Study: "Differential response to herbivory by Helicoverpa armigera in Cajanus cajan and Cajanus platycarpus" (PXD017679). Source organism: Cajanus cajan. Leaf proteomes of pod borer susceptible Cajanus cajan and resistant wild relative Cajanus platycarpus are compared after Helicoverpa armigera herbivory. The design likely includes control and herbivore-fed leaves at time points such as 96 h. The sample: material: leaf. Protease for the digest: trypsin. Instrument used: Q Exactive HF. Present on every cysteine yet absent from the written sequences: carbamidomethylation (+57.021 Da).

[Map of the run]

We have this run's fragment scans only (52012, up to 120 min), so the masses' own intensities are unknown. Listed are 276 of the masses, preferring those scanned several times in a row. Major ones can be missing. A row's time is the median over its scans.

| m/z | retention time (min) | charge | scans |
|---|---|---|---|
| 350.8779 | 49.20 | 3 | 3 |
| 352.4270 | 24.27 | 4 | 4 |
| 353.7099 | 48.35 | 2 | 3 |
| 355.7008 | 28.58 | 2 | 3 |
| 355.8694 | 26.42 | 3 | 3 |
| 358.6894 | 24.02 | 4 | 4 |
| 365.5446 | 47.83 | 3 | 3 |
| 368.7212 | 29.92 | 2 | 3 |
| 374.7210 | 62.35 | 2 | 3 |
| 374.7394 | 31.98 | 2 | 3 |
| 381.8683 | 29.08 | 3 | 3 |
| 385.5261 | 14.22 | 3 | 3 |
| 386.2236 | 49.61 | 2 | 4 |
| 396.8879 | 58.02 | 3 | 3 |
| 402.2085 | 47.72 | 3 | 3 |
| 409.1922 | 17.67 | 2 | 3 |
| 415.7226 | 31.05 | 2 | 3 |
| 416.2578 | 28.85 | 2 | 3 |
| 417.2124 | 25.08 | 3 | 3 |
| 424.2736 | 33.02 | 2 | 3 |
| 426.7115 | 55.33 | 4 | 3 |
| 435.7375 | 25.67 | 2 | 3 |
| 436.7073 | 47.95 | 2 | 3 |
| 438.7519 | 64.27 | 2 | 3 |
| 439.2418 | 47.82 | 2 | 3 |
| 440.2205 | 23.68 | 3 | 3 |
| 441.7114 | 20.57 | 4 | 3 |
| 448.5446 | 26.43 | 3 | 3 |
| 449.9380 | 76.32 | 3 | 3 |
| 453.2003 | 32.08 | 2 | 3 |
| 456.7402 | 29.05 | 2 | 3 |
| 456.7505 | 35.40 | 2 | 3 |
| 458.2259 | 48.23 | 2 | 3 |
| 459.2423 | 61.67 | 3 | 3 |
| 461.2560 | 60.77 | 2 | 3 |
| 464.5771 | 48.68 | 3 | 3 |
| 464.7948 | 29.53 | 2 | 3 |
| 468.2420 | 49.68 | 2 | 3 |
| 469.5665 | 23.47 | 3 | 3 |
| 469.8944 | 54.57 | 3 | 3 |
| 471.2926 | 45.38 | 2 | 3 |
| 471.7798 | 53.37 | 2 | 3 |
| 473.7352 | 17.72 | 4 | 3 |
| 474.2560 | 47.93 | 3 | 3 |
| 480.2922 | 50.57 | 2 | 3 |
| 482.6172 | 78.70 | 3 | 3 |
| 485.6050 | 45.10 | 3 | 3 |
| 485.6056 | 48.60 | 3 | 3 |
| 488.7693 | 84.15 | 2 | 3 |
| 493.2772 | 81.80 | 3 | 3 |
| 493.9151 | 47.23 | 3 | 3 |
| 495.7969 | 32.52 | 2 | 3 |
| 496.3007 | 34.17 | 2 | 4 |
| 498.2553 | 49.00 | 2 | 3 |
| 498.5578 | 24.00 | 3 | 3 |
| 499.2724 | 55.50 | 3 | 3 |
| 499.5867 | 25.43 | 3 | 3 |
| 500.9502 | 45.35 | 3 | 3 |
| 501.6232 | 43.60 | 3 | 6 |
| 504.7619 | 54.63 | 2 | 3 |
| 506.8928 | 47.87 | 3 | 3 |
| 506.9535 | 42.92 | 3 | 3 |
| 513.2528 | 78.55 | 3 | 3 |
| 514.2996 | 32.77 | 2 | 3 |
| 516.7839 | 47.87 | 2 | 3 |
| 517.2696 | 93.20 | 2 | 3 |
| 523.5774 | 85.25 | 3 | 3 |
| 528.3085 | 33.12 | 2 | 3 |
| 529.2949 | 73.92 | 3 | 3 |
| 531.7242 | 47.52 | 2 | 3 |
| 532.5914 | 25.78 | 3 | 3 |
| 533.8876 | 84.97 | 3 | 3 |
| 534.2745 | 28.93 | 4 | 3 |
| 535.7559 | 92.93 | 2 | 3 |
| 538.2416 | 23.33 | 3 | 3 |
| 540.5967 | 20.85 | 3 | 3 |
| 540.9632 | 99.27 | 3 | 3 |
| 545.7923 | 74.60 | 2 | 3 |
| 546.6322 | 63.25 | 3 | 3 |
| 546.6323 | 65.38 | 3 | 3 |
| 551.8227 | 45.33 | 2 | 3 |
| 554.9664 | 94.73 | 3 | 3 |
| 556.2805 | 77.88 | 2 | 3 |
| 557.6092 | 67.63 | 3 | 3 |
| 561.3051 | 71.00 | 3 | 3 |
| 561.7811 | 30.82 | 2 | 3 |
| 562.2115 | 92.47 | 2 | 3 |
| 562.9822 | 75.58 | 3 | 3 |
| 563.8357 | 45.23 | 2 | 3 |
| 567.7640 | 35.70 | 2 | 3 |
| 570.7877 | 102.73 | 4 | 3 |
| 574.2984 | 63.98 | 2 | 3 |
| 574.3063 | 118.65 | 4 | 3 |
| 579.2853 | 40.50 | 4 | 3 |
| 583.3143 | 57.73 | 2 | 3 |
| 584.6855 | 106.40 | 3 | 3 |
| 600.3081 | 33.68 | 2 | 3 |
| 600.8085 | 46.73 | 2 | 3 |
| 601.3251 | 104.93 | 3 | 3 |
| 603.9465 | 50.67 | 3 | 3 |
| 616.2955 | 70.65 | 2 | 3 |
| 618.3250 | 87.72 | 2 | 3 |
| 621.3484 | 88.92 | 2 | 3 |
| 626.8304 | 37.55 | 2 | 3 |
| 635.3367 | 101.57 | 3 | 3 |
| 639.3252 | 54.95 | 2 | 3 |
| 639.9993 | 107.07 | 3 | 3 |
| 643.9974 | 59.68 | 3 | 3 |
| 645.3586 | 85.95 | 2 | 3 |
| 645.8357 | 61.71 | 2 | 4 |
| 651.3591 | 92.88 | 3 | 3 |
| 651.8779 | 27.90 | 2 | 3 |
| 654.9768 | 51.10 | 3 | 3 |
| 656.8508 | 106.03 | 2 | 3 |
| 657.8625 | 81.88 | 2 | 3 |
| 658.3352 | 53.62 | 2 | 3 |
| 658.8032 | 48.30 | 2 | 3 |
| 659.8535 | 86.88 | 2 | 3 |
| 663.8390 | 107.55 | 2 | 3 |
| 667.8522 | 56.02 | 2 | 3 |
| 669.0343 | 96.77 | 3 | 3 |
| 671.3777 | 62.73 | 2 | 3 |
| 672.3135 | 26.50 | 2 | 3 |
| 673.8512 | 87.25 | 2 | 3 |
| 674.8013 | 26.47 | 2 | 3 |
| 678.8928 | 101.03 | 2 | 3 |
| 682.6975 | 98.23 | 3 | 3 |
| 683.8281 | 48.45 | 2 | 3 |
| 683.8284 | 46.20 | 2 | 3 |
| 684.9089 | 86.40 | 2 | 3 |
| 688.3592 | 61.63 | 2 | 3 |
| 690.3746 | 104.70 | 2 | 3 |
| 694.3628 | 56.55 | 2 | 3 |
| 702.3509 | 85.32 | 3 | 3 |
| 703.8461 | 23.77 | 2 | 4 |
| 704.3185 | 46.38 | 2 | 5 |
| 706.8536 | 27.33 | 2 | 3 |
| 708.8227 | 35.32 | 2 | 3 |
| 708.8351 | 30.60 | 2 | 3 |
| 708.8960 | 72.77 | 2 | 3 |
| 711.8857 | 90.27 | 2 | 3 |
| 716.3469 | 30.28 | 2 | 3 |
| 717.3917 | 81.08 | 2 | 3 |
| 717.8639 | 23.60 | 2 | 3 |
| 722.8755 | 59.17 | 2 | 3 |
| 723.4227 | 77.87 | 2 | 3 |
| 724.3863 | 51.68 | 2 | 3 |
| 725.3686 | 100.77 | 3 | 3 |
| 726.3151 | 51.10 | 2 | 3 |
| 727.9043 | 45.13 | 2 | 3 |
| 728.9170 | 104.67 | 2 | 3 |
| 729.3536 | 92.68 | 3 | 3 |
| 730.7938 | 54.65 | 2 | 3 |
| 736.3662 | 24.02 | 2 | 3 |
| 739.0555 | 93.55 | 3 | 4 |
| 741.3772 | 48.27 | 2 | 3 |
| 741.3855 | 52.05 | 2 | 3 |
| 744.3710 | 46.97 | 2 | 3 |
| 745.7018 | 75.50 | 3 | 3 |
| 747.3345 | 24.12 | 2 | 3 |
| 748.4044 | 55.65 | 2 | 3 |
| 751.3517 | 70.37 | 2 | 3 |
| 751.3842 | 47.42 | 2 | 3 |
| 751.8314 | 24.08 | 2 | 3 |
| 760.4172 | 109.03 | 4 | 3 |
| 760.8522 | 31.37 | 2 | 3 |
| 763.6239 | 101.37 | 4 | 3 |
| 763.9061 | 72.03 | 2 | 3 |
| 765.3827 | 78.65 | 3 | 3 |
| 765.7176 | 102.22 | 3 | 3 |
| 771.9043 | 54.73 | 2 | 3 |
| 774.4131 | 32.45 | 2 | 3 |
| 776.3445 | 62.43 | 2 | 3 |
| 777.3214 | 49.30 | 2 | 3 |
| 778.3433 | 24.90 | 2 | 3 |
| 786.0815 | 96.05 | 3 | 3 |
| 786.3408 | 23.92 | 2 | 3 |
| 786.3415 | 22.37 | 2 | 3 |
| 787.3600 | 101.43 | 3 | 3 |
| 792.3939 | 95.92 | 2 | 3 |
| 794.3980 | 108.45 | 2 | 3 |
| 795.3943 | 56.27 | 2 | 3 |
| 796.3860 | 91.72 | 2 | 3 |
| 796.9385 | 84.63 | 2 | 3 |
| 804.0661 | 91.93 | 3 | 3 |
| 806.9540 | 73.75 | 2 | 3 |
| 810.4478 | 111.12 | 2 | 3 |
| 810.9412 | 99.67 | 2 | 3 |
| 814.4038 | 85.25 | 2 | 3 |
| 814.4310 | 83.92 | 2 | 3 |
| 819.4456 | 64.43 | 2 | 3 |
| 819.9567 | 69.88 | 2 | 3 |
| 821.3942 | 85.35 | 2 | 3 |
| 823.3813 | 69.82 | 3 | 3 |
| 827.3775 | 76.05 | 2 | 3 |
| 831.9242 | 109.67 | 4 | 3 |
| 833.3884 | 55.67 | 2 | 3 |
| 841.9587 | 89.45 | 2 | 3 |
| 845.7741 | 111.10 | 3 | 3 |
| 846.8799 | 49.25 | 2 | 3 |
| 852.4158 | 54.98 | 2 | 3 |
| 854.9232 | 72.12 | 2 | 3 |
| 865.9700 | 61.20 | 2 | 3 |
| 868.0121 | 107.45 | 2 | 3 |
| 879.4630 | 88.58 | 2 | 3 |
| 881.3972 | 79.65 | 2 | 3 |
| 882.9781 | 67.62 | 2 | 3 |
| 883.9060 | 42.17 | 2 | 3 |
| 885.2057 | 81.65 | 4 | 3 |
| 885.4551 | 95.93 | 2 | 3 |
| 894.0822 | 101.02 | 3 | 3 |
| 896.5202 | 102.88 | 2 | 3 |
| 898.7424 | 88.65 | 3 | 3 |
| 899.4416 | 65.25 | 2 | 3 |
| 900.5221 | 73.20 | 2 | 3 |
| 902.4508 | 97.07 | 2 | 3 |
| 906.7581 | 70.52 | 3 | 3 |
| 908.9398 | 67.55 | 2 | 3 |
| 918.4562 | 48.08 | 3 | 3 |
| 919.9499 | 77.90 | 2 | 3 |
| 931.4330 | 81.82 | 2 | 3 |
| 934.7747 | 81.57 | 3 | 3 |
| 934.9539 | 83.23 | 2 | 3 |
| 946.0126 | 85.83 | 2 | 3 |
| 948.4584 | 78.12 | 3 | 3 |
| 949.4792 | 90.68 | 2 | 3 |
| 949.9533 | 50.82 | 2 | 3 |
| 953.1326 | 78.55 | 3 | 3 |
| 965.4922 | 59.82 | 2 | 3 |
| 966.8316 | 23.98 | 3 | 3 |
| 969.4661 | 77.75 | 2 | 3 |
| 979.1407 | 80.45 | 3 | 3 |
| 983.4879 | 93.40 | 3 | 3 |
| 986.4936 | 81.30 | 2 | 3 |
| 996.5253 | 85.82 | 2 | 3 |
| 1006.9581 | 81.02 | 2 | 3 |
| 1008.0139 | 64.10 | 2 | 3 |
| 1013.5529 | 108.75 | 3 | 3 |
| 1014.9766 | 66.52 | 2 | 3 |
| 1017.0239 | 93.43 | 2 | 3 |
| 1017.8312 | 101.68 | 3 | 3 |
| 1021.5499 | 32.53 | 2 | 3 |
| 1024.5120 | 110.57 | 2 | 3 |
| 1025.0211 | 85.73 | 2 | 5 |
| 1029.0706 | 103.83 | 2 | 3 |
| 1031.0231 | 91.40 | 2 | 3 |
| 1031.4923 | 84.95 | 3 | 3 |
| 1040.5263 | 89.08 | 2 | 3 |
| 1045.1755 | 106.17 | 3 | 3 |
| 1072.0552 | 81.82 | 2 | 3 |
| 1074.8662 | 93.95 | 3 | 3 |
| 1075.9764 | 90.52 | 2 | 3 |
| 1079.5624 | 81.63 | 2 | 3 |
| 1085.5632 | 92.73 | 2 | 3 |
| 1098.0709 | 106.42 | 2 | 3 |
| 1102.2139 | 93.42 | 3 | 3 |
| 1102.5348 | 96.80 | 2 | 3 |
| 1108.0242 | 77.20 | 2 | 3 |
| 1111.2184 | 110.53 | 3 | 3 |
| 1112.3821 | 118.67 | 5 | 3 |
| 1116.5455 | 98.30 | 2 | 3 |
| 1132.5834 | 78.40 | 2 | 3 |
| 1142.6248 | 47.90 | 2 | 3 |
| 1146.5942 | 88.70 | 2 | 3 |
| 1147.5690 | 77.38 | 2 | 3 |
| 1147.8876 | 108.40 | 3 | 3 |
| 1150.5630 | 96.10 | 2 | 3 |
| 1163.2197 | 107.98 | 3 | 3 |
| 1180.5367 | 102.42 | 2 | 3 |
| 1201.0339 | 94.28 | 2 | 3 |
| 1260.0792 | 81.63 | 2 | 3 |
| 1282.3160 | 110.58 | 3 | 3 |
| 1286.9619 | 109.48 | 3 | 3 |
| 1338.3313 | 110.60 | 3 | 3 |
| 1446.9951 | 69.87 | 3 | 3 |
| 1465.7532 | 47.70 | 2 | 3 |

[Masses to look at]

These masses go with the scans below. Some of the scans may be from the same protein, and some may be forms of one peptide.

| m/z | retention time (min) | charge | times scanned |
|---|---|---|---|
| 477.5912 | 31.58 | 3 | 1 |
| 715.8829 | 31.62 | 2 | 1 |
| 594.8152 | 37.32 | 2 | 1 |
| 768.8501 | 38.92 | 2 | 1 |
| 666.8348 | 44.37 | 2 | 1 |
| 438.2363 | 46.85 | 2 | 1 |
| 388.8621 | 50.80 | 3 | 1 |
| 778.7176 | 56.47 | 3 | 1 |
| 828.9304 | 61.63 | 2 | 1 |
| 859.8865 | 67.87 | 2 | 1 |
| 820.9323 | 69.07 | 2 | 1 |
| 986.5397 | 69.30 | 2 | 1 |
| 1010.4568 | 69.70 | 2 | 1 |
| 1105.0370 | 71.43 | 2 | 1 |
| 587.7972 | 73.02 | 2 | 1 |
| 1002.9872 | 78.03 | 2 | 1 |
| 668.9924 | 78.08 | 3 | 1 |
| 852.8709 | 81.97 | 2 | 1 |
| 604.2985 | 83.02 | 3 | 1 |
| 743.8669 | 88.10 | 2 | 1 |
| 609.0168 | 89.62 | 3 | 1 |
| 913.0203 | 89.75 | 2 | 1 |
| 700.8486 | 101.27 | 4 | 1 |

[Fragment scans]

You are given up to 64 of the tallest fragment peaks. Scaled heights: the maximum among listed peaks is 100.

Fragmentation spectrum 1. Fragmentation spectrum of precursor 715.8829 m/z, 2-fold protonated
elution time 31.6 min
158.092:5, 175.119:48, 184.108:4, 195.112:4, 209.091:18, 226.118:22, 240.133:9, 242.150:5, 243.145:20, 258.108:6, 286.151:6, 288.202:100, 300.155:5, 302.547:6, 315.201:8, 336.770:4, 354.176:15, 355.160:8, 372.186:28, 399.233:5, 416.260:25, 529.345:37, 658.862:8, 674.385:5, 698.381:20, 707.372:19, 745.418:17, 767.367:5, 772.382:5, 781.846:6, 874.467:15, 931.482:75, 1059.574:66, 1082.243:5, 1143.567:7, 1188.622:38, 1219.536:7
What each peak is: 175.119 -> y1 +R, 288.202 -> y2 +I, 674.385 -> y6, 745.418 -> y7 +A, 874.467 -> y8 +E, 931.482 -> y9 +G, 1059.574 -> y10 +K, 1188.622 -> y11 +E, 658.862 -> y12++ +K, 243.145 -> b2 +NK, 372.186 -> b3 +E, 1143.567 -> b11, 158.092 -> y1-NH3, 226.118 -> b2-NH3, 354.176 -> b3-H2O, 355.160 -> b3-NH3, 707.372 -> parent-NH3++, 258.108 -> int(GEA)
Likeliest peptide: NKEKGEAALSDIR (prob. 99%)

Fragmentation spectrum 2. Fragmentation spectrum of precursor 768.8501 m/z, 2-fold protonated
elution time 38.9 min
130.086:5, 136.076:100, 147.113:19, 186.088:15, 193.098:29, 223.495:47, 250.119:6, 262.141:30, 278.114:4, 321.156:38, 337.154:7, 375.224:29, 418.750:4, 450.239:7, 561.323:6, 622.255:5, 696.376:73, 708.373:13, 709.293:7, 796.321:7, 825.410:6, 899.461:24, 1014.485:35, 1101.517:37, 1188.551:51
What each peak is: none made
Likeliest peptide: unknown

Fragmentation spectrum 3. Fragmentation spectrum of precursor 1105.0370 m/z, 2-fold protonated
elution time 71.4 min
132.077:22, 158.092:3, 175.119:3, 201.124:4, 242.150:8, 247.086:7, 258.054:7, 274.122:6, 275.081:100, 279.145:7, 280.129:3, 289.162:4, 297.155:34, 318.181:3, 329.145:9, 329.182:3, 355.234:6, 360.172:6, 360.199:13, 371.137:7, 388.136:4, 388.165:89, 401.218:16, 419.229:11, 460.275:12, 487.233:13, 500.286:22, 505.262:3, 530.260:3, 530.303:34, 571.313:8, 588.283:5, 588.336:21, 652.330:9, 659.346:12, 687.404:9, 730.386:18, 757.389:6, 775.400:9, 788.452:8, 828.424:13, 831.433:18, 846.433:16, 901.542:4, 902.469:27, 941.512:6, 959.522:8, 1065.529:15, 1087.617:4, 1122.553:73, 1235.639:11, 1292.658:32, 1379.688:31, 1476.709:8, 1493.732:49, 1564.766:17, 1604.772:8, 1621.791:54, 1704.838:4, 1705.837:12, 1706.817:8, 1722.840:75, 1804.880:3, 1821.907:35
What each peak is: 175.119 -> y1 +R, 289.162 -> y2 +N, 360.199 -> y3 +A, 530.303 -> y5 +GL, 659.346 -> y6 +E, 730.386 -> y7 +A, 831.433 -> y8 +T, 902.469 -> y9 +A, 1065.529 -> y10 +Y, 1122.553 -> y11 +G, 1235.639 -> y12 +I, 1292.658 -> y13 +G, 1379.688 -> y14 +S, 1493.732 -> y15 +N, 1564.766 -> y16 +A, 1621.791 -> y17 +G, 1722.840 -> y18 +T, 1821.907 -> y19 +V, 275.081 -> b2 +NC, 388.165 -> b3 +I, 487.233 -> b4 +V, 588.283 -> b5 +T, 158.092 -> y1-NH3, 1476.709 -> y15-NH3, 1604.772 -> y17-NH3, 1704.838 -> y18-H2O, 1804.880 -> y19-NH3, 258.054 -> b2-NH3, 371.137 -> b3-NH3, 247.086 -> a2, 360.172 -> a3, 201.124 -> int(VT), 242.150 -> int(GLA), 274.122 -> int(CI), 329.182 -> int(VTGA)
Likeliest peptide: NCIVTGANSGIGYATAEGLANR (prob. 99%)

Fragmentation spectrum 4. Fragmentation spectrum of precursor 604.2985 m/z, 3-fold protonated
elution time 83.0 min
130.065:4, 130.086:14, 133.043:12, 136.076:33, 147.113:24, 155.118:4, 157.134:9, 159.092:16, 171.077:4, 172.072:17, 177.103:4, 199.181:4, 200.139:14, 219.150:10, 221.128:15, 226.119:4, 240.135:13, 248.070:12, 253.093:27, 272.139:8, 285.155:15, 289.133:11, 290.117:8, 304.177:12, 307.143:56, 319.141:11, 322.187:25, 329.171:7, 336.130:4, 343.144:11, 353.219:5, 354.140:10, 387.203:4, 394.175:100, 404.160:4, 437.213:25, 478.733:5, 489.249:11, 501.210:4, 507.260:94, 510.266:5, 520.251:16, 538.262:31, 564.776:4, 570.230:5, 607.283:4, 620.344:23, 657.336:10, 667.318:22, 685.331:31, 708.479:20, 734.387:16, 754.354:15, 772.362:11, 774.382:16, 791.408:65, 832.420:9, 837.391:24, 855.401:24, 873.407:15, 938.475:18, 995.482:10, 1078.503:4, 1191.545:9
What each peak is: 147.113 -> y1 +K, 307.143 -> y2 +C, 394.175 -> y3 +S, 507.260 -> y4 +L, 620.344 -> y5 +I, 734.387 -> y6 +N, 791.408 -> y7 +G, 938.475 -> y8 +F, 322.187 -> b3 +ALH, 437.213 -> b4 +D, 538.262 -> b5 +T, 685.331 -> b6 +F, 772.362 -> b7 +S, 873.407 -> b8 +T, 1191.545 -> b11 +FGN, 130.086 -> y1-NH3, 289.133 -> y2-H2O, 290.117 -> y2-NH3, 489.249 -> y4-H2O, 774.382 -> y7-NH3, 387.203 -> y7-H2O++, 304.177 -> b3-H2O, 520.251 -> b5-H2O, 667.318 -> b6-H2O, 754.354 -> b7-H2O, 855.401 -> b8-H2O, 157.134 -> a2, 510.266 -> a5, 657.336 -> a6, 172.072 -> int(GN), 248.070 -> int(SC), 253.093 -> int(HD), 285.155 -> int(GNI), 319.141 -> int(FGN), 336.130 -> int(HDT-H2O), 354.140 -> int(HDT), 501.210 -> int(HDTF), 133.043 -> immonium C(cam)
Likeliest peptide: ALHDTFSTFGNILSCK (prob. 99%)

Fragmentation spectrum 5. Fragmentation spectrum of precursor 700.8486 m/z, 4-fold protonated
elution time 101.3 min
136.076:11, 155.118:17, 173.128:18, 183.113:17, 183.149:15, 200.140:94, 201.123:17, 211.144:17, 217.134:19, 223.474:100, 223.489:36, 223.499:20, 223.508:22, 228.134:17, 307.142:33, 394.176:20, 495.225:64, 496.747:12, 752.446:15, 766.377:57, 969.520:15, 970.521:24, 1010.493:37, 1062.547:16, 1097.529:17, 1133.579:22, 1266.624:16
What each peak is: 307.142 -> y2 +CK, 394.176 -> y3 +S, 495.225 -> y4 +T, 766.377 -> y7 +GTI, 1010.493 -> y9 +PF, 1097.529 -> y10 +S, 228.134 -> b2 +NL, 496.747 -> y9-H2O++, 200.140 -> a2, 173.128 -> int(SI-CO), 183.113 -> int(SI-H2O), 201.123 -> int(SI)
Likeliest peptide: NLDDSIGDDKLKELFSPFGTITSCK (prob. 90%)

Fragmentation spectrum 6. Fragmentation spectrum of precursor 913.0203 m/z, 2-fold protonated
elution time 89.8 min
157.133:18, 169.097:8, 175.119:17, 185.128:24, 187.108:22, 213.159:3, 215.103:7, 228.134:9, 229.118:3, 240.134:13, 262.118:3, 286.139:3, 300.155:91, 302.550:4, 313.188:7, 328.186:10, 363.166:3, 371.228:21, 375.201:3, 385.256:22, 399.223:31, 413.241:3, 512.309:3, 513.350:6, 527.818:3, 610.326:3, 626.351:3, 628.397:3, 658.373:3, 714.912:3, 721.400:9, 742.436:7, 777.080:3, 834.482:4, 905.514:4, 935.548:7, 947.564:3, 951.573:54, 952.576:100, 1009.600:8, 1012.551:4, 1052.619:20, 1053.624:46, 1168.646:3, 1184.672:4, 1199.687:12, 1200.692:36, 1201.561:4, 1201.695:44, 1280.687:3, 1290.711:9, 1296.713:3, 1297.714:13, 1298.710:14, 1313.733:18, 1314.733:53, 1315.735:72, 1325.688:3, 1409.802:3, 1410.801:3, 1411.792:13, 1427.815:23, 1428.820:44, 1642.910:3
What each peak is: 175.119 -> y1 +R, 385.256 -> y3 +PI, 513.350 -> y4 +K, 951.573 -> y8, 1052.619 -> y9 +T, 1199.687 -> y10 +F, 1313.733 -> y11 +N, 185.128 -> b2 +AL, 300.155 -> b3 +D, 399.223 -> b4 +V, 512.309 -> b5 +L, 626.351 -> b6 +N, 1296.713 -> y11-NH3, 1409.802 -> y12-NH3, 157.133 -> a2, 371.228 -> a4, 328.186 -> int(LDV), 363.166 -> int(NFT), 375.201 -> int(LNF), 1410.801 -> y12-NH3 isotope
Likeliest peptide: ALDVLNFTPLNNKPIR (prob. 99%)

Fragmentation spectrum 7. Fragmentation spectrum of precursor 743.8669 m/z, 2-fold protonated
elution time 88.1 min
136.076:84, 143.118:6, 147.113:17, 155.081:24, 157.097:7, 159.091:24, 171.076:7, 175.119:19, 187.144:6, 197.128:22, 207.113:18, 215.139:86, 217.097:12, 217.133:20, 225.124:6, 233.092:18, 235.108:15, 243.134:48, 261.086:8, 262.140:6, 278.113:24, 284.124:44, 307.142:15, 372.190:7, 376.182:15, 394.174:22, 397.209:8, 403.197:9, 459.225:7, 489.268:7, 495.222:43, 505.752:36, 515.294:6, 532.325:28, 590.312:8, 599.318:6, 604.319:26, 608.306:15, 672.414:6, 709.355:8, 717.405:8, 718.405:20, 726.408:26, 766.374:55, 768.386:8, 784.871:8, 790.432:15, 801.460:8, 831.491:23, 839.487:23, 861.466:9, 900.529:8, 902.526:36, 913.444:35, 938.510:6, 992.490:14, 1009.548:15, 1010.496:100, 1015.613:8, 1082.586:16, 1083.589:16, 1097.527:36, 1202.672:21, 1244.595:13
Compared with scan 5, the neutral mass is about 1313.65 Da lighter. Shared peaks include that scan's y2, y3, y4, y7, y9 and y10.
What each peak is: 147.113 -> y1 +K, 307.142 -> y2 +C, 394.174 -> y3 +S, 495.222 -> y4 +T, 608.306 -> y5 +I, 709.355 -> y6 +T, 766.374 -> y7 +G, 913.444 -> y8 +F, 1010.496 -> y9 +P, 505.752 -> y9++, 1097.527 -> y10 +S, 1244.595 -> y11 +F, 243.134 -> b2 +EL, 225.124 -> b2-H2O, 372.190 -> b3-H2O, 459.225 -> b4-H2O, 215.139 -> a2, 207.113 -> int(FS-CO), 217.097 -> int(FS-H2O), 235.108 -> int(FS), 403.197 -> int(PFGT)
Likeliest peptide: ELFSPFGTITSCK (prob. 99%)

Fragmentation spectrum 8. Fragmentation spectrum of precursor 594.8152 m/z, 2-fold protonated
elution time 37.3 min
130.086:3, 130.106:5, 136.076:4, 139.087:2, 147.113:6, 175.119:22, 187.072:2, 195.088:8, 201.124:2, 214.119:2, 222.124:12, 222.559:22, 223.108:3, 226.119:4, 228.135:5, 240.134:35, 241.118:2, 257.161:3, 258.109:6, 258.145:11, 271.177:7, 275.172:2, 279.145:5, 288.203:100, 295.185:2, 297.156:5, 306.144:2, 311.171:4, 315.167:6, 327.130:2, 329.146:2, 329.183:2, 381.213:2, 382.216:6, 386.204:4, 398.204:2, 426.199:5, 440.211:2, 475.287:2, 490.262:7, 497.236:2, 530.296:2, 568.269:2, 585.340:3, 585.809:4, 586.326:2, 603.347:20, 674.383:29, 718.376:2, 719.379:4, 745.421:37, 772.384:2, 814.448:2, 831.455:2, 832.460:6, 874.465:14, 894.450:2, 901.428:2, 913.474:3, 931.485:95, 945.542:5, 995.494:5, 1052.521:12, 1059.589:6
Against scan 1, the neutral mass is about 242.14 Da lighter. The peaks in common include that scan's y1, y2, y6, y7, y8, y9 and y10. Moved by the same mass: scan 1's b11 to 901.428 (b9 here).
What each peak is: 175.119 -> y1 +R, 288.203 -> y2 +I, 490.262 -> y4 +SD, 603.347 -> y5 +L, 674.383 -> y6 +A, 745.421 -> y7 +A, 874.465 -> y8 +E, 931.485 -> y9 +G, 1059.589 -> y10 +K, 530.296 -> y10++, 258.145 -> b2 +EK, 315.167 -> b3 +G, 901.428 -> b9, 271.177 -> y2-NH3, 386.204 -> y3-NH3, 585.340 -> y5-H2O, 586.326 -> y5-NH3, 329.183 -> y6-NH3++, 913.474 -> y9-H2O, 240.134 -> b2-H2O, 241.118 -> b2-NH3, 297.156 -> b3-H2O, 426.199 -> b4-H2O, 497.236 -> b5-H2O, 568.269 -> b6-H2O, 585.809 -> parent-H2O++, 187.072 -> int(GE), 201.124 -> int(LS), 258.109 -> int(GEA), 329.146 -> int(GEAA)
Likeliest peptide: EKGEAALSDIR (prob. 99%)

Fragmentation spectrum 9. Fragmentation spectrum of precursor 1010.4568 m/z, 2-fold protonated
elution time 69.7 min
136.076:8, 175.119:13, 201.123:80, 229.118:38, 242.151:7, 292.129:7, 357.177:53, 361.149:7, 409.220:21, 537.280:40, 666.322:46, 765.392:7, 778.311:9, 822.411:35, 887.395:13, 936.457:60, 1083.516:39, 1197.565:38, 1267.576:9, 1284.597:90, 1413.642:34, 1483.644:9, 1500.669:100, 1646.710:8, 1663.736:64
What each peak is: 175.119 -> y1 +R, 409.220 -> y3 +YA, 537.280 -> y4 +Q, 666.322 -> y5 +E, 765.392 -> y6 +V, 822.411 -> y7 +G, 936.457 -> y8 +N, 1083.516 -> y9 +F, 1197.565 -> y10 +N, 1284.597 -> y11 +S, 1413.642 -> y12 +E, 1500.669 -> y13 +S, 1663.736 -> y14 +Y, 229.118 -> b2 +DL, 357.177 -> b3 +Q, 1483.644 -> b13, 1267.576 -> y11-NH3, 1646.710 -> y14-NH3, 887.395 -> y15-H2O++, 201.123 -> a2, 242.151 -> int(LQ), 292.129 -> int(QY), 136.076 -> immonium Y
Likeliest peptide: DLQYSESNFNGVEQYAR (prob. 99%)

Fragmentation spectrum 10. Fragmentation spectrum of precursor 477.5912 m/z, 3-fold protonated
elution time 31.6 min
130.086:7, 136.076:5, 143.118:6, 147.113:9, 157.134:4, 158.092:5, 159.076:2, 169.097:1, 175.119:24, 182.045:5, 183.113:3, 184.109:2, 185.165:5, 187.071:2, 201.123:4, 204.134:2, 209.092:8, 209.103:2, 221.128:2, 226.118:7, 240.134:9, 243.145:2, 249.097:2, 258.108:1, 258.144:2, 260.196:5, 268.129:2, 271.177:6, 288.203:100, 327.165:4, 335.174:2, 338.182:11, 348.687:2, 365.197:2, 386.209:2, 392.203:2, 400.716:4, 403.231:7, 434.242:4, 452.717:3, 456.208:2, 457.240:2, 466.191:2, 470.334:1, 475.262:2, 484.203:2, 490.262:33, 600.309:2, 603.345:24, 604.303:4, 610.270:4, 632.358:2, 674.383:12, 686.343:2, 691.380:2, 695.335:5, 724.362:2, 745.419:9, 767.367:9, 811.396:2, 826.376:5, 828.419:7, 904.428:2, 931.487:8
The same neutral mass as scan 1, at another charge and at about the same time. Shared peaks include scan 1's b2, y1, y2, y6, y7 and y9.
What each peak is: 175.119 -> y1 +R, 288.203 -> y2 +I, 403.231 -> y3 +D, 490.262 -> y4 +S, 603.345 -> y5 +L, 674.383 -> y6 +A, 745.419 -> y7 +A, 931.487 -> y9 +GE, 243.145 -> b2 +NK, 686.343 -> b6, 828.419 -> b8 +AA, 158.092 -> y1-NH3, 271.177 -> y2-NH3, 457.240 -> y9-H2O++, 226.118 -> b2-NH3, 811.396 -> b8-NH3, 159.076 -> int(GE-CO), 183.113 -> int(LS-H2O), 187.071 -> int(GE), 201.123 -> int(LS), 240.134 -> int(KE-H2O), 258.108 -> int(GEA), 258.144 -> int(KE)
Likeliest peptide: NKEKGEAALSDIR (prob. 99%)

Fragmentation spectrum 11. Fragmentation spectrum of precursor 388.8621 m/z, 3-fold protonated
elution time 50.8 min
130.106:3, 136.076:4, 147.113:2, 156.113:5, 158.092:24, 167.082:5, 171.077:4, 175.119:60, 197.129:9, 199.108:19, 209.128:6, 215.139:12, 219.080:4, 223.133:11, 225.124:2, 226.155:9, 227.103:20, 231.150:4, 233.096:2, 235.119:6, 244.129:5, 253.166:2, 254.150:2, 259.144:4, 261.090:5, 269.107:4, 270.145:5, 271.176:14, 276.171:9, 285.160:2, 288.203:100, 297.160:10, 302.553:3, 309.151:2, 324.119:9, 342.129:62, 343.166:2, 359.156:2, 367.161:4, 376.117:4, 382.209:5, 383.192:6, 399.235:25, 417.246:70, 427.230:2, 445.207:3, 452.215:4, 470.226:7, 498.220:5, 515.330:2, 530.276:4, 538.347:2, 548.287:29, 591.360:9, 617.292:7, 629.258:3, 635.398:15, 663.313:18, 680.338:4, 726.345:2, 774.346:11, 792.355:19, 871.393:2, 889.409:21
What each peak is: 175.119 -> y1 +R, 288.203 -> y2 +I, 417.246 -> y3 +E, 209.128 -> y3++, 548.287 -> y4 +M, 663.313 -> y5 +D, 792.355 -> y6 +E, 889.409 -> y7 +P, 445.207 -> y7++, 276.171 -> b2 +FK, 617.292 -> b5 +PED, 309.151 -> b5++, 158.092 -> y1-NH3, 271.176 -> y2-NH3, 399.235 -> y3-H2O, 530.276 -> y4-H2O, 774.346 -> y6-H2O, 871.393 -> y7-H2O, 259.144 -> b2-NH3, 199.108 -> int(PE-CO), 226.155 -> int(KP), 227.103 -> int(PE), 233.096 -> int(ME-CO), 261.090 -> int(ME), 324.119 -> int(PED-H2O), 342.129 -> int(PED), 376.117 -> int(EDM), 470.226 -> int(KPED)
Likeliest peptide: FKPEDMEIR (prob. 99%)

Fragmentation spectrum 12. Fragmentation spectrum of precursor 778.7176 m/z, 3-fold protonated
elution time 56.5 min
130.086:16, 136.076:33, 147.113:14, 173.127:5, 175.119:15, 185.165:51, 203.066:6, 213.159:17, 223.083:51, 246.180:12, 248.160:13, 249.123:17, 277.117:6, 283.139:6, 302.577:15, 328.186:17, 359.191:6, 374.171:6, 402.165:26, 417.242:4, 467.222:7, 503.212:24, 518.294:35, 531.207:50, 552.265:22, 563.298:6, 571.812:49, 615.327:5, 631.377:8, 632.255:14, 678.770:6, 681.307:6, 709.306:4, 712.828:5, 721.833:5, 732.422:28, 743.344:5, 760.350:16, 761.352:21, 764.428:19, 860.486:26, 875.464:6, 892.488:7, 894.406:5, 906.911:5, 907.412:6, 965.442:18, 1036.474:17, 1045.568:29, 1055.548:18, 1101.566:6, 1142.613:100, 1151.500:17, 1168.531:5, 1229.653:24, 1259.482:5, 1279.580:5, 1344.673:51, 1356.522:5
What each peak is: 147.113 -> y1 +K, 246.180 -> y2 +V, 764.428 -> y7, 892.488 -> y8 +Q, 1055.548 -> y9 +Y, 277.117 -> b2 +FE, 894.406 -> b7, 965.442 -> b8 +A, 1036.474 -> b9 +A, 1151.500 -> b10 +D, 721.833 -> b12++ +KY, 906.911 -> b16++, 130.086 -> y1-NH3, 875.464 -> y8-NH3, 712.828 -> b12-H2O++, 249.123 -> a2, 136.076 -> immonium Y, 907.412 -> b16++ isotope
Likeliest peptide: FEQSMKE[+14.0157]AADKYQGANLYVK (prob. 40%); alternatively FEQSMK[+14.0157]EAADKYQGANLYVK (prob. 40%)

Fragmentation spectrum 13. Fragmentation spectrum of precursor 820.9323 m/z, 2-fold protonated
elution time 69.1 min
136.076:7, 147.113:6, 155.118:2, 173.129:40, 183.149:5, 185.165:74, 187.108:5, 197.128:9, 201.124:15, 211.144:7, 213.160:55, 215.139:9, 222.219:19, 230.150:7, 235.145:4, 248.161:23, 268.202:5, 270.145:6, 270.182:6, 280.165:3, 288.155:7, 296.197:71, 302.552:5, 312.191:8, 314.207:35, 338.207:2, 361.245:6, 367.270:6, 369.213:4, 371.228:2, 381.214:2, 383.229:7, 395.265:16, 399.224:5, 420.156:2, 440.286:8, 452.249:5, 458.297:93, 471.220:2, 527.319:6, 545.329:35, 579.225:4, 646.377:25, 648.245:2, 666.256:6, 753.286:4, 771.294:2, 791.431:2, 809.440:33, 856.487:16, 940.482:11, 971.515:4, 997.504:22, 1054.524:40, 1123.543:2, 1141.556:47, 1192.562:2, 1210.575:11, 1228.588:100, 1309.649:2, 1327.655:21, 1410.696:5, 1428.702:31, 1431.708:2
What each peak is: 147.113 -> y1 +K, 248.161 -> y2 +T, 361.245 -> y3 +L, 458.297 -> y4 +P, 545.329 -> y5 +S, 646.377 -> y6 +T, 809.440 -> y7 +Y, 940.482 -> y8 +M, 997.504 -> y9 +G, 1054.524 -> y10 +G, 1141.556 -> y11 +S, 1228.588 -> y12 +S, 1327.655 -> y13 +V, 1428.702 -> y14 +T, 213.160 -> b2 +VI, 314.207 -> b3 +T, 230.150 -> y2-H2O, 440.286 -> y4-H2O, 527.319 -> y5-H2O, 791.431 -> y7-H2O, 1123.543 -> y11-H2O, 1210.575 -> y12-H2O, 1309.649 -> y13-H2O, 1410.696 -> y14-H2O, 296.197 -> b3-H2O, 395.265 -> b4-H2O, 185.165 -> a2, 173.129 -> int(TV-CO), 183.149 -> int(PL-CO), 187.108 -> int(VS), 197.128 -> int(IT-H2O), 201.124 -> int(TV), 211.144 -> int(PL), 215.139 -> int(IT), 270.145 -> int(TVS-H2O), 288.155 -> int(TVS), 312.191 -> int(PLT), 399.224 -> int(TSPL), 136.076 -> immonium Y
Likeliest peptide: VITVSSGGMYTSPLTK (prob. 99%)

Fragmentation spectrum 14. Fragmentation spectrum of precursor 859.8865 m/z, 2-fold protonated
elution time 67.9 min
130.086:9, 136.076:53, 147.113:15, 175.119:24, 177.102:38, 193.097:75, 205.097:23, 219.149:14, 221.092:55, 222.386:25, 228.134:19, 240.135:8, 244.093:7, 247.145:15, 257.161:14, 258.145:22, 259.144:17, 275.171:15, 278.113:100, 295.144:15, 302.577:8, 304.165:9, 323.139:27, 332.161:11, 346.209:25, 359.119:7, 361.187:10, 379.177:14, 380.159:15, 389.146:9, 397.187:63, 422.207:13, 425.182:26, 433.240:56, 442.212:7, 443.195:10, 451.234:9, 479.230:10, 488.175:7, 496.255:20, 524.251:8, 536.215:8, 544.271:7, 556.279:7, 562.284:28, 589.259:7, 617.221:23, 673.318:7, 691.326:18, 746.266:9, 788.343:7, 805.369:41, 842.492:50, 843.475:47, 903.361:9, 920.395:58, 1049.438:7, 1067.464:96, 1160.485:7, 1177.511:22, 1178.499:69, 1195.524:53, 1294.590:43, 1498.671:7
What each peak is: 147.113 -> y1 +K, 275.171 -> y2 +Q, 346.209 -> y3 +A, 433.240 -> y4 +S, 562.284 -> y5 +E, 691.326 -> y6 +E, 805.369 -> y7 +N, 920.395 -> y8 +D, 1067.464 -> y9 +F, 1195.524 -> y10 +Q, 1294.590 -> y11 +V, 1498.671 -> y13 +GF, 221.092 -> b2 +GY, 278.113 -> b3 +G, 425.182 -> b4 +F, 524.251 -> b5 +V, 130.086 -> y1-NH3, 257.161 -> y2-H2O, 258.145 -> y2-NH3, 544.271 -> y5-H2O, 673.318 -> y6-H2O, 788.343 -> y7-NH3, 903.361 -> y8-NH3, 1177.511 -> y10-H2O, 1178.499 -> y10-NH3, 589.259 -> y10-H2O++, 193.097 -> a2, 397.187 -> a4, 496.255 -> a5, 177.102 -> int(GF-CO), 205.097 -> int(GF), 219.149 -> int(FV-CO), 228.134 -> int(VQ), 244.093 -> int(NE), 247.145 -> int(FV), 304.165 -> int(GFV), 359.119 -> int(DNE), 136.076 -> immonium Y
Likeliest peptide: GYGFVQFDNEESAQK (prob. 99%)

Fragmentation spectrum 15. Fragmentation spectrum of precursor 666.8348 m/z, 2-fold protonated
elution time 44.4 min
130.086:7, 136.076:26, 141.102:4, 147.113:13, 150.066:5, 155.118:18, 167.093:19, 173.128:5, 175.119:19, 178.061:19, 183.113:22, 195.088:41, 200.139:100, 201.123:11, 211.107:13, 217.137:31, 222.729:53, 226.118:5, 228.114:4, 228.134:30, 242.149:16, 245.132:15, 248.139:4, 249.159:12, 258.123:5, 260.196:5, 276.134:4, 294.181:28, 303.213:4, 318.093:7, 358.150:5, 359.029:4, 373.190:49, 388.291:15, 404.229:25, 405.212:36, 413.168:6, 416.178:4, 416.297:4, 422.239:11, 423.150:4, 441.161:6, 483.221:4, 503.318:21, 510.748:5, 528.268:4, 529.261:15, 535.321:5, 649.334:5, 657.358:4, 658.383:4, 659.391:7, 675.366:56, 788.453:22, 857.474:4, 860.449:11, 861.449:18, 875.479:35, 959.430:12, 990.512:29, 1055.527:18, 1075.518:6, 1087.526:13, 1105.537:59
What each peak is: 147.113 -> y1 +K, 260.196 -> y2 +L, 388.291 -> y3 +K, 503.318 -> y4 +D, 675.366 -> y6 +GD, 788.453 -> y7 +I, 875.479 -> y8 +S, 990.512 -> y9 +D, 1105.537 -> y10 +D, 228.134 -> b2 +NL, 130.086 -> y1-NH3, 657.358 -> y6-H2O, 857.474 -> y8-H2O, 1087.526 -> y10-H2O, 211.107 -> b2-NH3, 441.161 -> b4-NH3, 200.139 -> a2, 173.128 -> int(SI-CO), 183.113 -> int(SI-H2O), 201.123 -> int(SI), 318.093 -> int(DDS), 416.178 -> int(GDDK)
Likeliest peptide: NLDDSIGDDKLK (prob. 99%)

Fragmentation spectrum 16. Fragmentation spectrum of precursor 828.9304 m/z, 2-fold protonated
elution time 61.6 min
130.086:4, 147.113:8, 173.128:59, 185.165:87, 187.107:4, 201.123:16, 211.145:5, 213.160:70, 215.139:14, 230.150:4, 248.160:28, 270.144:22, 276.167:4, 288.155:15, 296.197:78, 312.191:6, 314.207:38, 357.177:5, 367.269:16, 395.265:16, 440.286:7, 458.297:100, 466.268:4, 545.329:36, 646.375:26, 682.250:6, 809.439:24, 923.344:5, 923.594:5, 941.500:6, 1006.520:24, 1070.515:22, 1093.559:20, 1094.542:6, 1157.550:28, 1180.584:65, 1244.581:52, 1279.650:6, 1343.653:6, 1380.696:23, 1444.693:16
Relative to scan 13, the neutral mass is about 16.00 Da heavier. The peaks in common include that scan's b2, b3, y1, y2, y4, y5, y6 and y7. Shifted by that mass: that scan's y10 to 1070.515, y11 to 1157.550, y12 to 1244.581, y13 to 1343.653, y14 to 1444.693.
What each peak is: 147.113 -> y1 +K, 248.160 -> y2 +T, 458.297 -> y4 +PL, 545.329 -> y5 +S, 646.375 -> y6 +T, 809.439 -> y7 +Y, 1070.515 -> y10 +GGM[+15.9949], 1157.550 -> y11 +S, 1244.581 -> y12 +S, 1343.653 -> y13 +V, 1444.693 -> y14 +T, 213.160 -> b2 +VI, 314.207 -> b3 +T, 130.086 -> y1-NH3, 230.150 -> y2-H2O, 440.286 -> y4-H2O, 1006.520 -> y10-CH4SO, 1093.559 -> y11-CH4SO, 1180.584 -> y12-CH4SO, 1279.650 -> y13-CH4SO, 1380.696 -> y14-CH4SO, 296.197 -> b3-H2O, 395.265 -> b4-H2O, 185.165 -> a2, 173.128 -> int(TV-CO), 187.107 -> int(VS), 201.123 -> int(TV), 211.145 -> int(PL), 215.139 -> int(IT), 270.144 -> int(TVS-H2O), 288.155 -> int(TVS), 312.191 -> int(PLT)
Likeliest peptide: VITVSSGGM[+15.9949]YTSPLTK (prob. 99%)

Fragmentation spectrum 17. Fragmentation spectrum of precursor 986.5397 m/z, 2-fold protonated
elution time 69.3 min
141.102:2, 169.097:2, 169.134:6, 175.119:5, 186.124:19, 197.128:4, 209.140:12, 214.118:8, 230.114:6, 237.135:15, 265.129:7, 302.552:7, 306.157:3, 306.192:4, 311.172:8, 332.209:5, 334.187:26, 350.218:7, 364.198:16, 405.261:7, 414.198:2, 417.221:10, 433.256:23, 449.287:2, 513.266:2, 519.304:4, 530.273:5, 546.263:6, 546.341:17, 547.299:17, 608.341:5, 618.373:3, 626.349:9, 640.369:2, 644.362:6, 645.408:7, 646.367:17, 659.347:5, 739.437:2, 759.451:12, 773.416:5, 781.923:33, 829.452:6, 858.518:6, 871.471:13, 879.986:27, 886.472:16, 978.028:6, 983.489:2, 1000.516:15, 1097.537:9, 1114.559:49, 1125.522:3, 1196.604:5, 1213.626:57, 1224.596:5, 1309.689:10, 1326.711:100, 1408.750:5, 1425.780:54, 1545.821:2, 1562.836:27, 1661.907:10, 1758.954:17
What each peak is: 175.119 -> y1 +R, 417.221 -> y3 +QN, 546.263 -> y4 +E, 659.347 -> y5 +L, 829.452 -> y7 +GL, 886.472 -> y8 +G, 1000.516 -> y9 +N, 1114.559 -> y10 +N, 1213.626 -> y11 +V, 1326.711 -> y12 +L, 1425.780 -> y13 +V, 1562.836 -> y14 +H, 781.923 -> y14++, 1661.907 -> y15 +V, 1758.954 -> y16 +P, 879.986 -> y16++, 214.118 -> b2 +NV, 311.172 -> b3 +P, 547.299 -> b5 +VH, 646.367 -> b6 +V, 759.451 -> b7 +L, 858.518 -> b8 +V, 983.489 -> y9-NH3, 1097.537 -> y10-NH3, 1196.604 -> y11-NH3, 1309.689 -> y12-NH3, 1408.750 -> y13-NH3, 1545.821 -> y14-NH3, 773.416 -> y14-NH3++, 871.471 -> y16-NH3++, 530.273 -> b5-NH3, 186.124 -> a2, 519.304 -> a5, 618.373 -> a6, 978.028 -> parent-NH3++, 169.134 -> int(VP-CO), 197.128 -> int(VP), 209.140 -> int(VH-CO), 237.135 -> int(VH), 334.187 -> int(PVH), 350.218 -> int(HVL), 433.256 -> int(VPVH), 449.287 -> int(VHVL), 546.341 -> int(PVHVL), 645.408 -> int(PVHVLV)
Likeliest peptide: NVPVHVLVNNGGLLEQNR (prob. 99%)

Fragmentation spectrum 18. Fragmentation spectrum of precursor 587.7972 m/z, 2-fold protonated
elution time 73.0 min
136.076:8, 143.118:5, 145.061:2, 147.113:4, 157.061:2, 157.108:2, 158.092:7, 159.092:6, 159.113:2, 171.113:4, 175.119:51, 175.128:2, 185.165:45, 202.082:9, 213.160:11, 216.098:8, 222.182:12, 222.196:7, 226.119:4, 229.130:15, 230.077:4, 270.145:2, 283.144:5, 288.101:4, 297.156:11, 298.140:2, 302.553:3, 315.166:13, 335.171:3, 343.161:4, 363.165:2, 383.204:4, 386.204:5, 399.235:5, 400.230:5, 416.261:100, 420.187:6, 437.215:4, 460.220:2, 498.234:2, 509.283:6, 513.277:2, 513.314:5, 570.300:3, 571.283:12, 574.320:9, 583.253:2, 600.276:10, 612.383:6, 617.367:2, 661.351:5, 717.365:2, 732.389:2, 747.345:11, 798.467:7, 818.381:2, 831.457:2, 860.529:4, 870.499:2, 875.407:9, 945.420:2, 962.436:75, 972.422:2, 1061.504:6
What each peak is: 175.119 -> y1 +R, 437.215 -> y3 +FD, 600.276 -> y4 +Y, 747.345 -> y5 +F, 818.381 -> y6 +A, 875.407 -> y7 +G, 962.436 -> y8 +S, 1061.504 -> y9 +V, 213.160 -> b2 +LV, 157.108 -> y1-H2O, 158.092 -> y1-NH3, 420.187 -> y3-NH3, 583.253 -> y4-NH3, 185.165 -> a2, 145.061 -> int(SG), 216.098 -> int(SGA), 315.166 -> int(VSGA), 363.165 -> int(SGAF), 136.076 -> immonium Y
Likeliest peptide: LVSGAFYFDR (prob. 99%)

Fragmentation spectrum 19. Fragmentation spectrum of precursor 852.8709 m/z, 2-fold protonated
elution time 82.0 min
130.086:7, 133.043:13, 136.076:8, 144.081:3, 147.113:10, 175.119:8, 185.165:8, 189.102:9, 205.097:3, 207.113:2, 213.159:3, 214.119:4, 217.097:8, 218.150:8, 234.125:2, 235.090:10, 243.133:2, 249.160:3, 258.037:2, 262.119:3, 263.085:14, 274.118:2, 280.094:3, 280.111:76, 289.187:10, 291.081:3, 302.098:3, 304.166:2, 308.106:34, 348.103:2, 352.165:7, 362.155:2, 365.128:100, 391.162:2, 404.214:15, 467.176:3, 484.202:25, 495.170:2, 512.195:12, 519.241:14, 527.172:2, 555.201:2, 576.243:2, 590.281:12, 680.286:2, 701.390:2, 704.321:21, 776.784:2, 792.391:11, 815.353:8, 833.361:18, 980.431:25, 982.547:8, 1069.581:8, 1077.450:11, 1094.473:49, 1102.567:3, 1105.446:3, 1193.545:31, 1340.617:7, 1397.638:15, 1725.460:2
What each peak is: 147.113 -> y1 +K, 218.150 -> y2 +A, 289.187 -> y3 +A, 404.214 -> y4 +D, 519.241 -> y5 +D, 590.281 -> y6 +A, 704.321 -> y7 +N, 833.361 -> y8 +E, 980.431 -> y9 +F, 1094.473 -> y10 +N, 1193.545 -> y11 +V, 1340.617 -> y12 +F, 1397.638 -> y13 +G, 308.106 -> b2 +CF, 365.128 -> b3 +G, 512.195 -> b4 +F, 130.086 -> y1-NH3, 815.353 -> y8-H2O, 1077.450 -> y10-NH3, 133.043 -> a1, 280.111 -> a2, 484.202 -> a4, 205.097 -> int(FG), 214.119 -> int(VN), 234.125 -> int(NF-CO), 262.119 -> int(NF), 302.098 -> int(ADD), 304.166 -> int(GFV), 352.165 -> int(FGF), 391.162 -> int(NFE)
Likeliest peptide: CFGFVNFENADDAAK (prob. 99%)

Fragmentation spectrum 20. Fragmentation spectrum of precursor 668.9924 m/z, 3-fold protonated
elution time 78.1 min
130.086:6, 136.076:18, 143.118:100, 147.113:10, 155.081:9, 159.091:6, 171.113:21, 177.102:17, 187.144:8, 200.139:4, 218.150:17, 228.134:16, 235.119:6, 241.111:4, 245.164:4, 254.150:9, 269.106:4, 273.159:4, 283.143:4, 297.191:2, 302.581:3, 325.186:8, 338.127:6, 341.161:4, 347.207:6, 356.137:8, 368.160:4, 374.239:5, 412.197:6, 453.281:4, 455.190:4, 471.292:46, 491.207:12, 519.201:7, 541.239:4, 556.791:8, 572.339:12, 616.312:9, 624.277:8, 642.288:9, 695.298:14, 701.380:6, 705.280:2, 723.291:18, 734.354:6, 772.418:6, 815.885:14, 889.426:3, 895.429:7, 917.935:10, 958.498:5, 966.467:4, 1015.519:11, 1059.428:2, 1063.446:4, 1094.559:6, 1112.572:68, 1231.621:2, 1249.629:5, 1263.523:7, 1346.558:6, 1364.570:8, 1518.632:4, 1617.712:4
What each peak is: 147.113 -> y1 +K, 218.150 -> y2 +A, 374.239 -> y4 +GV, 471.292 -> y5 +P, 572.339 -> y6 +T, 701.380 -> y7 +E, 772.418 -> y8 +A, 958.498 -> y9 +W, 1015.519 -> y10 +G, 1112.572 -> y11 +P, 556.791 -> y11++, 1249.629 -> y12 +H, 734.354 -> y14++ +SM, 815.885 -> y15++ +Y, 889.426 -> y16++ +F, 917.935 -> y17++ +G, 171.113 -> b2 +GI, 228.134 -> b3 +G, 130.086 -> y1-NH3, 1094.559 -> y11-H2O, 1231.621 -> y12-H2O, 616.312 -> y12-H2O++, 143.118 -> a2, 200.139 -> a3, 155.081 -> int(PG), 235.119 -> int(HP), 241.111 -> int(MH-CO), 254.150 -> int(PGV), 269.106 -> int(MH), 325.186 -> int(PGVA), 338.127 -> int(SMH-H2O), 341.161 -> int(PGW), 356.137 -> int(SMH), 368.160 -> int(GFY), 412.197 -> int(PGWA), 455.190 -> int(GFYS), 519.201 -> int(YSMH), 541.239 -> int(PGWAE), 642.288 -> int(PGWAET), 136.076 -> immonium Y, 159.091 -> immonium W
Likeliest peptide: GIGFYSMHPGWAETPGVAK (prob. 99%)

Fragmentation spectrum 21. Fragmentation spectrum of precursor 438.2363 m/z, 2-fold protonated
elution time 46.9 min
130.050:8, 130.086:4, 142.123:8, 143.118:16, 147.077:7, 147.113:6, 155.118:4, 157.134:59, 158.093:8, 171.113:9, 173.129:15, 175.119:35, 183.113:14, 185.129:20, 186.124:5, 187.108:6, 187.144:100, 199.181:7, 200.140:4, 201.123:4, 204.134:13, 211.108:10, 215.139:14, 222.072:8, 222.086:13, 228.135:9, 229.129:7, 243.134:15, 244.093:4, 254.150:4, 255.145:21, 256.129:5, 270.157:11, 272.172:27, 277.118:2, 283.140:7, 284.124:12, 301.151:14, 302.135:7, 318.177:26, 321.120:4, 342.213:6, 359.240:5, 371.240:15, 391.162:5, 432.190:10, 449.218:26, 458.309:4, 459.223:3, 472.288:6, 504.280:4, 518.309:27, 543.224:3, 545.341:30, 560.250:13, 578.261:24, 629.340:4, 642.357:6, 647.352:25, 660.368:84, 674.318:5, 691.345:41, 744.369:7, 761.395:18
What each peak is: 147.113 -> y1 +K, 204.134 -> y2 +G, 318.177 -> y3 +N, 449.218 -> y4 +M, 578.261 -> y5 +E, 691.345 -> y6 +L, 185.129 -> b2 +AL, 130.086 -> y1-NH3, 186.124 -> y2-H2O, 187.108 -> y2-NH3, 301.151 -> y3-NH3, 432.190 -> y4-NH3, 560.250 -> y5-H2O, 674.318 -> y6-NH3, 157.134 -> a2
Likeliest peptide: ALLEMNGK (prob. 99%)

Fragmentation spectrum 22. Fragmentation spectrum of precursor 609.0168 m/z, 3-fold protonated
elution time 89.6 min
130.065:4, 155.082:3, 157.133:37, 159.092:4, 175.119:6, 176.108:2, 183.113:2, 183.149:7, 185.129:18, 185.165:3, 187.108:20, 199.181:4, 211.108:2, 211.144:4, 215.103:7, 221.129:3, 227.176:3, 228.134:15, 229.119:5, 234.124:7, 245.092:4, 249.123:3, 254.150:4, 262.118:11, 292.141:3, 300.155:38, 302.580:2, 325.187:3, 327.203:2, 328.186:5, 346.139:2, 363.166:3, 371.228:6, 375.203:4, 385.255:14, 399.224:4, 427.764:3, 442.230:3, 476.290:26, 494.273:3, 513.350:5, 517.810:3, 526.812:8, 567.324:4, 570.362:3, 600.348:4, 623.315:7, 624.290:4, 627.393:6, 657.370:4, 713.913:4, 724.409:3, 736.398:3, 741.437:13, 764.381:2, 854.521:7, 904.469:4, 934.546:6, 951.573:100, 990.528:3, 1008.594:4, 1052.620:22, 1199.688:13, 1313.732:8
The same neutral mass as scan 6, in a different charge state and at about the same time. Recurring here: scan 6's b4, y1, y3, y4, y8, y9, y10 and y11.
What each peak is: 175.119 -> y1 +R, 385.255 -> y3 +PI, 513.350 -> y4 +K, 627.393 -> y5 +N, 741.437 -> y6 +N, 854.521 -> y7 +L, 427.764 -> y7++, 951.573 -> y8 +P, 476.290 -> y8++, 1052.620 -> y9 +T, 526.812 -> y9++, 1199.688 -> y10 +F, 600.348 -> y10++, 1313.732 -> y11 +N, 657.370 -> y11++, 713.913 -> y12++ +L, 185.129 -> b2 +AL, 300.155 -> b3 +D, 399.224 -> b4 +V, 724.409 -> y6-NH3, 934.546 -> y8-NH3, 517.810 -> y9-H2O++, 157.133 -> a2, 371.228 -> a4, 183.149 -> int(PL-CO), 187.108 -> int(DV-CO), 211.144 -> int(PL), 215.103 -> int(DV), 221.129 -> int(FT-CO), 228.134 -> int(LN), 229.119 -> int(LD), 234.124 -> int(NF-CO), 249.123 -> int(FT), 262.118 -> int(NF), 325.187 -> int(PLN), 327.203 -> int(VLN), 328.186 -> int(LDV), 363.166 -> int(NFT), 375.203 -> int(LNF), 442.230 -> int(DVLN), 567.324 -> int(PLNNK)
Likeliest peptide: ALDVLNFTPLNNKPIR (prob. 99%)

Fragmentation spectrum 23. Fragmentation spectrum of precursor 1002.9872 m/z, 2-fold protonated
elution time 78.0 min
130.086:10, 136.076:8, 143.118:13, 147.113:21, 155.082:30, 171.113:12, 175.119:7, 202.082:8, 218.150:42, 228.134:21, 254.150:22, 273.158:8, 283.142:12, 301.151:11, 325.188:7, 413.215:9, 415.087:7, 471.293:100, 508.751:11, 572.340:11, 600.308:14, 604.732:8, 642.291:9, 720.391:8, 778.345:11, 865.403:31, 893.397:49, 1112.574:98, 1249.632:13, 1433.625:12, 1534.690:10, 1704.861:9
Same neutral mass as scan 20, in a different charge state and at about the same time. The peaks in common include scan 20's b2, b3, y1, y2, y5, y6, y11 and y12.
What each peak is: 147.113 -> y1 +K, 218.150 -> y2 +A, 471.293 -> y5 +PGV, 572.340 -> y6 +T, 1112.574 -> y11, 1249.632 -> y12 +H, 171.113 -> b2 +GI, 228.134 -> b3 +G, 893.397 -> b8, 1433.625 -> b13, 1534.690 -> b14 +T, 130.086 -> y1-NH3, 143.118 -> a2, 865.403 -> a8, 155.082 -> int(PG), 254.150 -> int(PGV), 325.188 -> int(PGVA), 642.291 -> int(PGWAET), 136.076 -> immonium Y
Likeliest peptide: GIGFYSMHPGWAETPGVAK (prob. 90%)

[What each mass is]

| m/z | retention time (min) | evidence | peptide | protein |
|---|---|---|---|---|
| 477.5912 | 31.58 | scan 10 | NKEKGEAALSDIR | Dehydrogenase/reductase SDR family member 12 (A0A151T4P7) |
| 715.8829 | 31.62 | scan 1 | NKEKGEAALSDIR | Dehydrogenase/reductase SDR family member 12 (A0A151T4P7) |
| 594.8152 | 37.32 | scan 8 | EKGEAALSDIR | Dehydrogenase/reductase SDR family member 12 (A0A151T4P7) |
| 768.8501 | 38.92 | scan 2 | not assigned | - |
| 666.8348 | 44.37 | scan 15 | NLDDSIGDDKLK | Polyadenylate-binding protein (A0A151RSR4) |
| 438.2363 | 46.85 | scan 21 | ALLEMNGK | Polyadenylate-binding protein (A0A151RSR4) |
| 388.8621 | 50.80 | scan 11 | FKPEDMEIR | Dehydrogenase/reductase SDR family member 12 (A0A151T4P7) |
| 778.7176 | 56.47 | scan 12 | FEQSMKE[+14.0157]AADKYQGANLYVK (only a guess) | Polyadenylate-binding protein (A0A151RSR4), if the peptide is right |
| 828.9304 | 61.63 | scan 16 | VITVSSGGM[+15.9949]YTSPLTK | Dehydrogenase/reductase SDR family member 12 (A0A151T4P7) |
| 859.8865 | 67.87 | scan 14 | GYGFVQFDNEESAQK | Polyadenylate-binding protein (A0A151RSR4) |
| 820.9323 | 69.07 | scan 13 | VITVSSGGMYTSPLTK | Dehydrogenase/reductase SDR family member 12 (A0A151T4P7) |
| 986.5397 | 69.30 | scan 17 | NVPVHVLVNNGGLLEQNR | Dehydrogenase/reductase SDR family member 12 (A0A151T4P7) |
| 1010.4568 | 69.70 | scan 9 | DLQYSESNFNGVEQYAR | Dehydrogenase/reductase SDR family member 12 (A0A151T4P7) |
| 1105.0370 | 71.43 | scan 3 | NCIVTGANSGIGYATAEGLANR | Dehydrogenase/reductase SDR family member 12 (A0A151T4P7) |
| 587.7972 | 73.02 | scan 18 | LVSGAFYFDR | Dehydrogenase/reductase SDR family member 12 (A0A151T4P7) |
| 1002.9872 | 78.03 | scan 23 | GIGFYSMHPGWAETPGVAK | Dehydrogenase/reductase SDR family member 12 (A0A151T4P7) |
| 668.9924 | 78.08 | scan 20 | GIGFYSMHPGWAETPGVAK | Dehydrogenase/reductase SDR family member 12 (A0A151T4P7) |
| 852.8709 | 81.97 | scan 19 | CFGFVNFENADDAAK | Polyadenylate-binding protein (A0A151RSR4) |
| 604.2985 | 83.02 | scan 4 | ALHDTFSTFGNILSCK | Polyadenylate-binding protein (A0A151RSR4) |
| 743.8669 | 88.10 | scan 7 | ELFSPFGTITSCK | Polyadenylate-binding protein (A0A151RSR4) |
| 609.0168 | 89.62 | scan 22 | ALDVLNFTPLNNKPIR | Polyadenylate-binding protein (A0A151RSR4) |
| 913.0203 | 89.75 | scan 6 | ALDVLNFTPLNNKPIR | Polyadenylate-binding protein (A0A151RSR4) |
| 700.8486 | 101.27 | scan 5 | NLDDSIGDDKLKELFSPFGTITSCK | Polyadenylate-binding protein (A0A151RSR4) |

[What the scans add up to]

- Scans 1, 3, 8, 9, 10, 11, 13, 16, 17, 18, 20 and 23: 9 peptides of Dehydrogenase/reductase SDR family member 12 (KK1_016544, A0A151T4P7). These scans cover residues 40-48, 53-74, 84-96, 128-145, 183-215, 235-253 and 287-296 of its 329 residues.
- Scans 4, 5, 6, 7, 14, 15, 19, 21 and 22: 8 peptides of Polyadenylate-binding protein (KK1_032877, A0A151RSR4). These scans cover residues 90-105, 136-151, 162-176, 253-267, 321-345 and 371-378 of its 654 residues. Scan 12 may belong here too.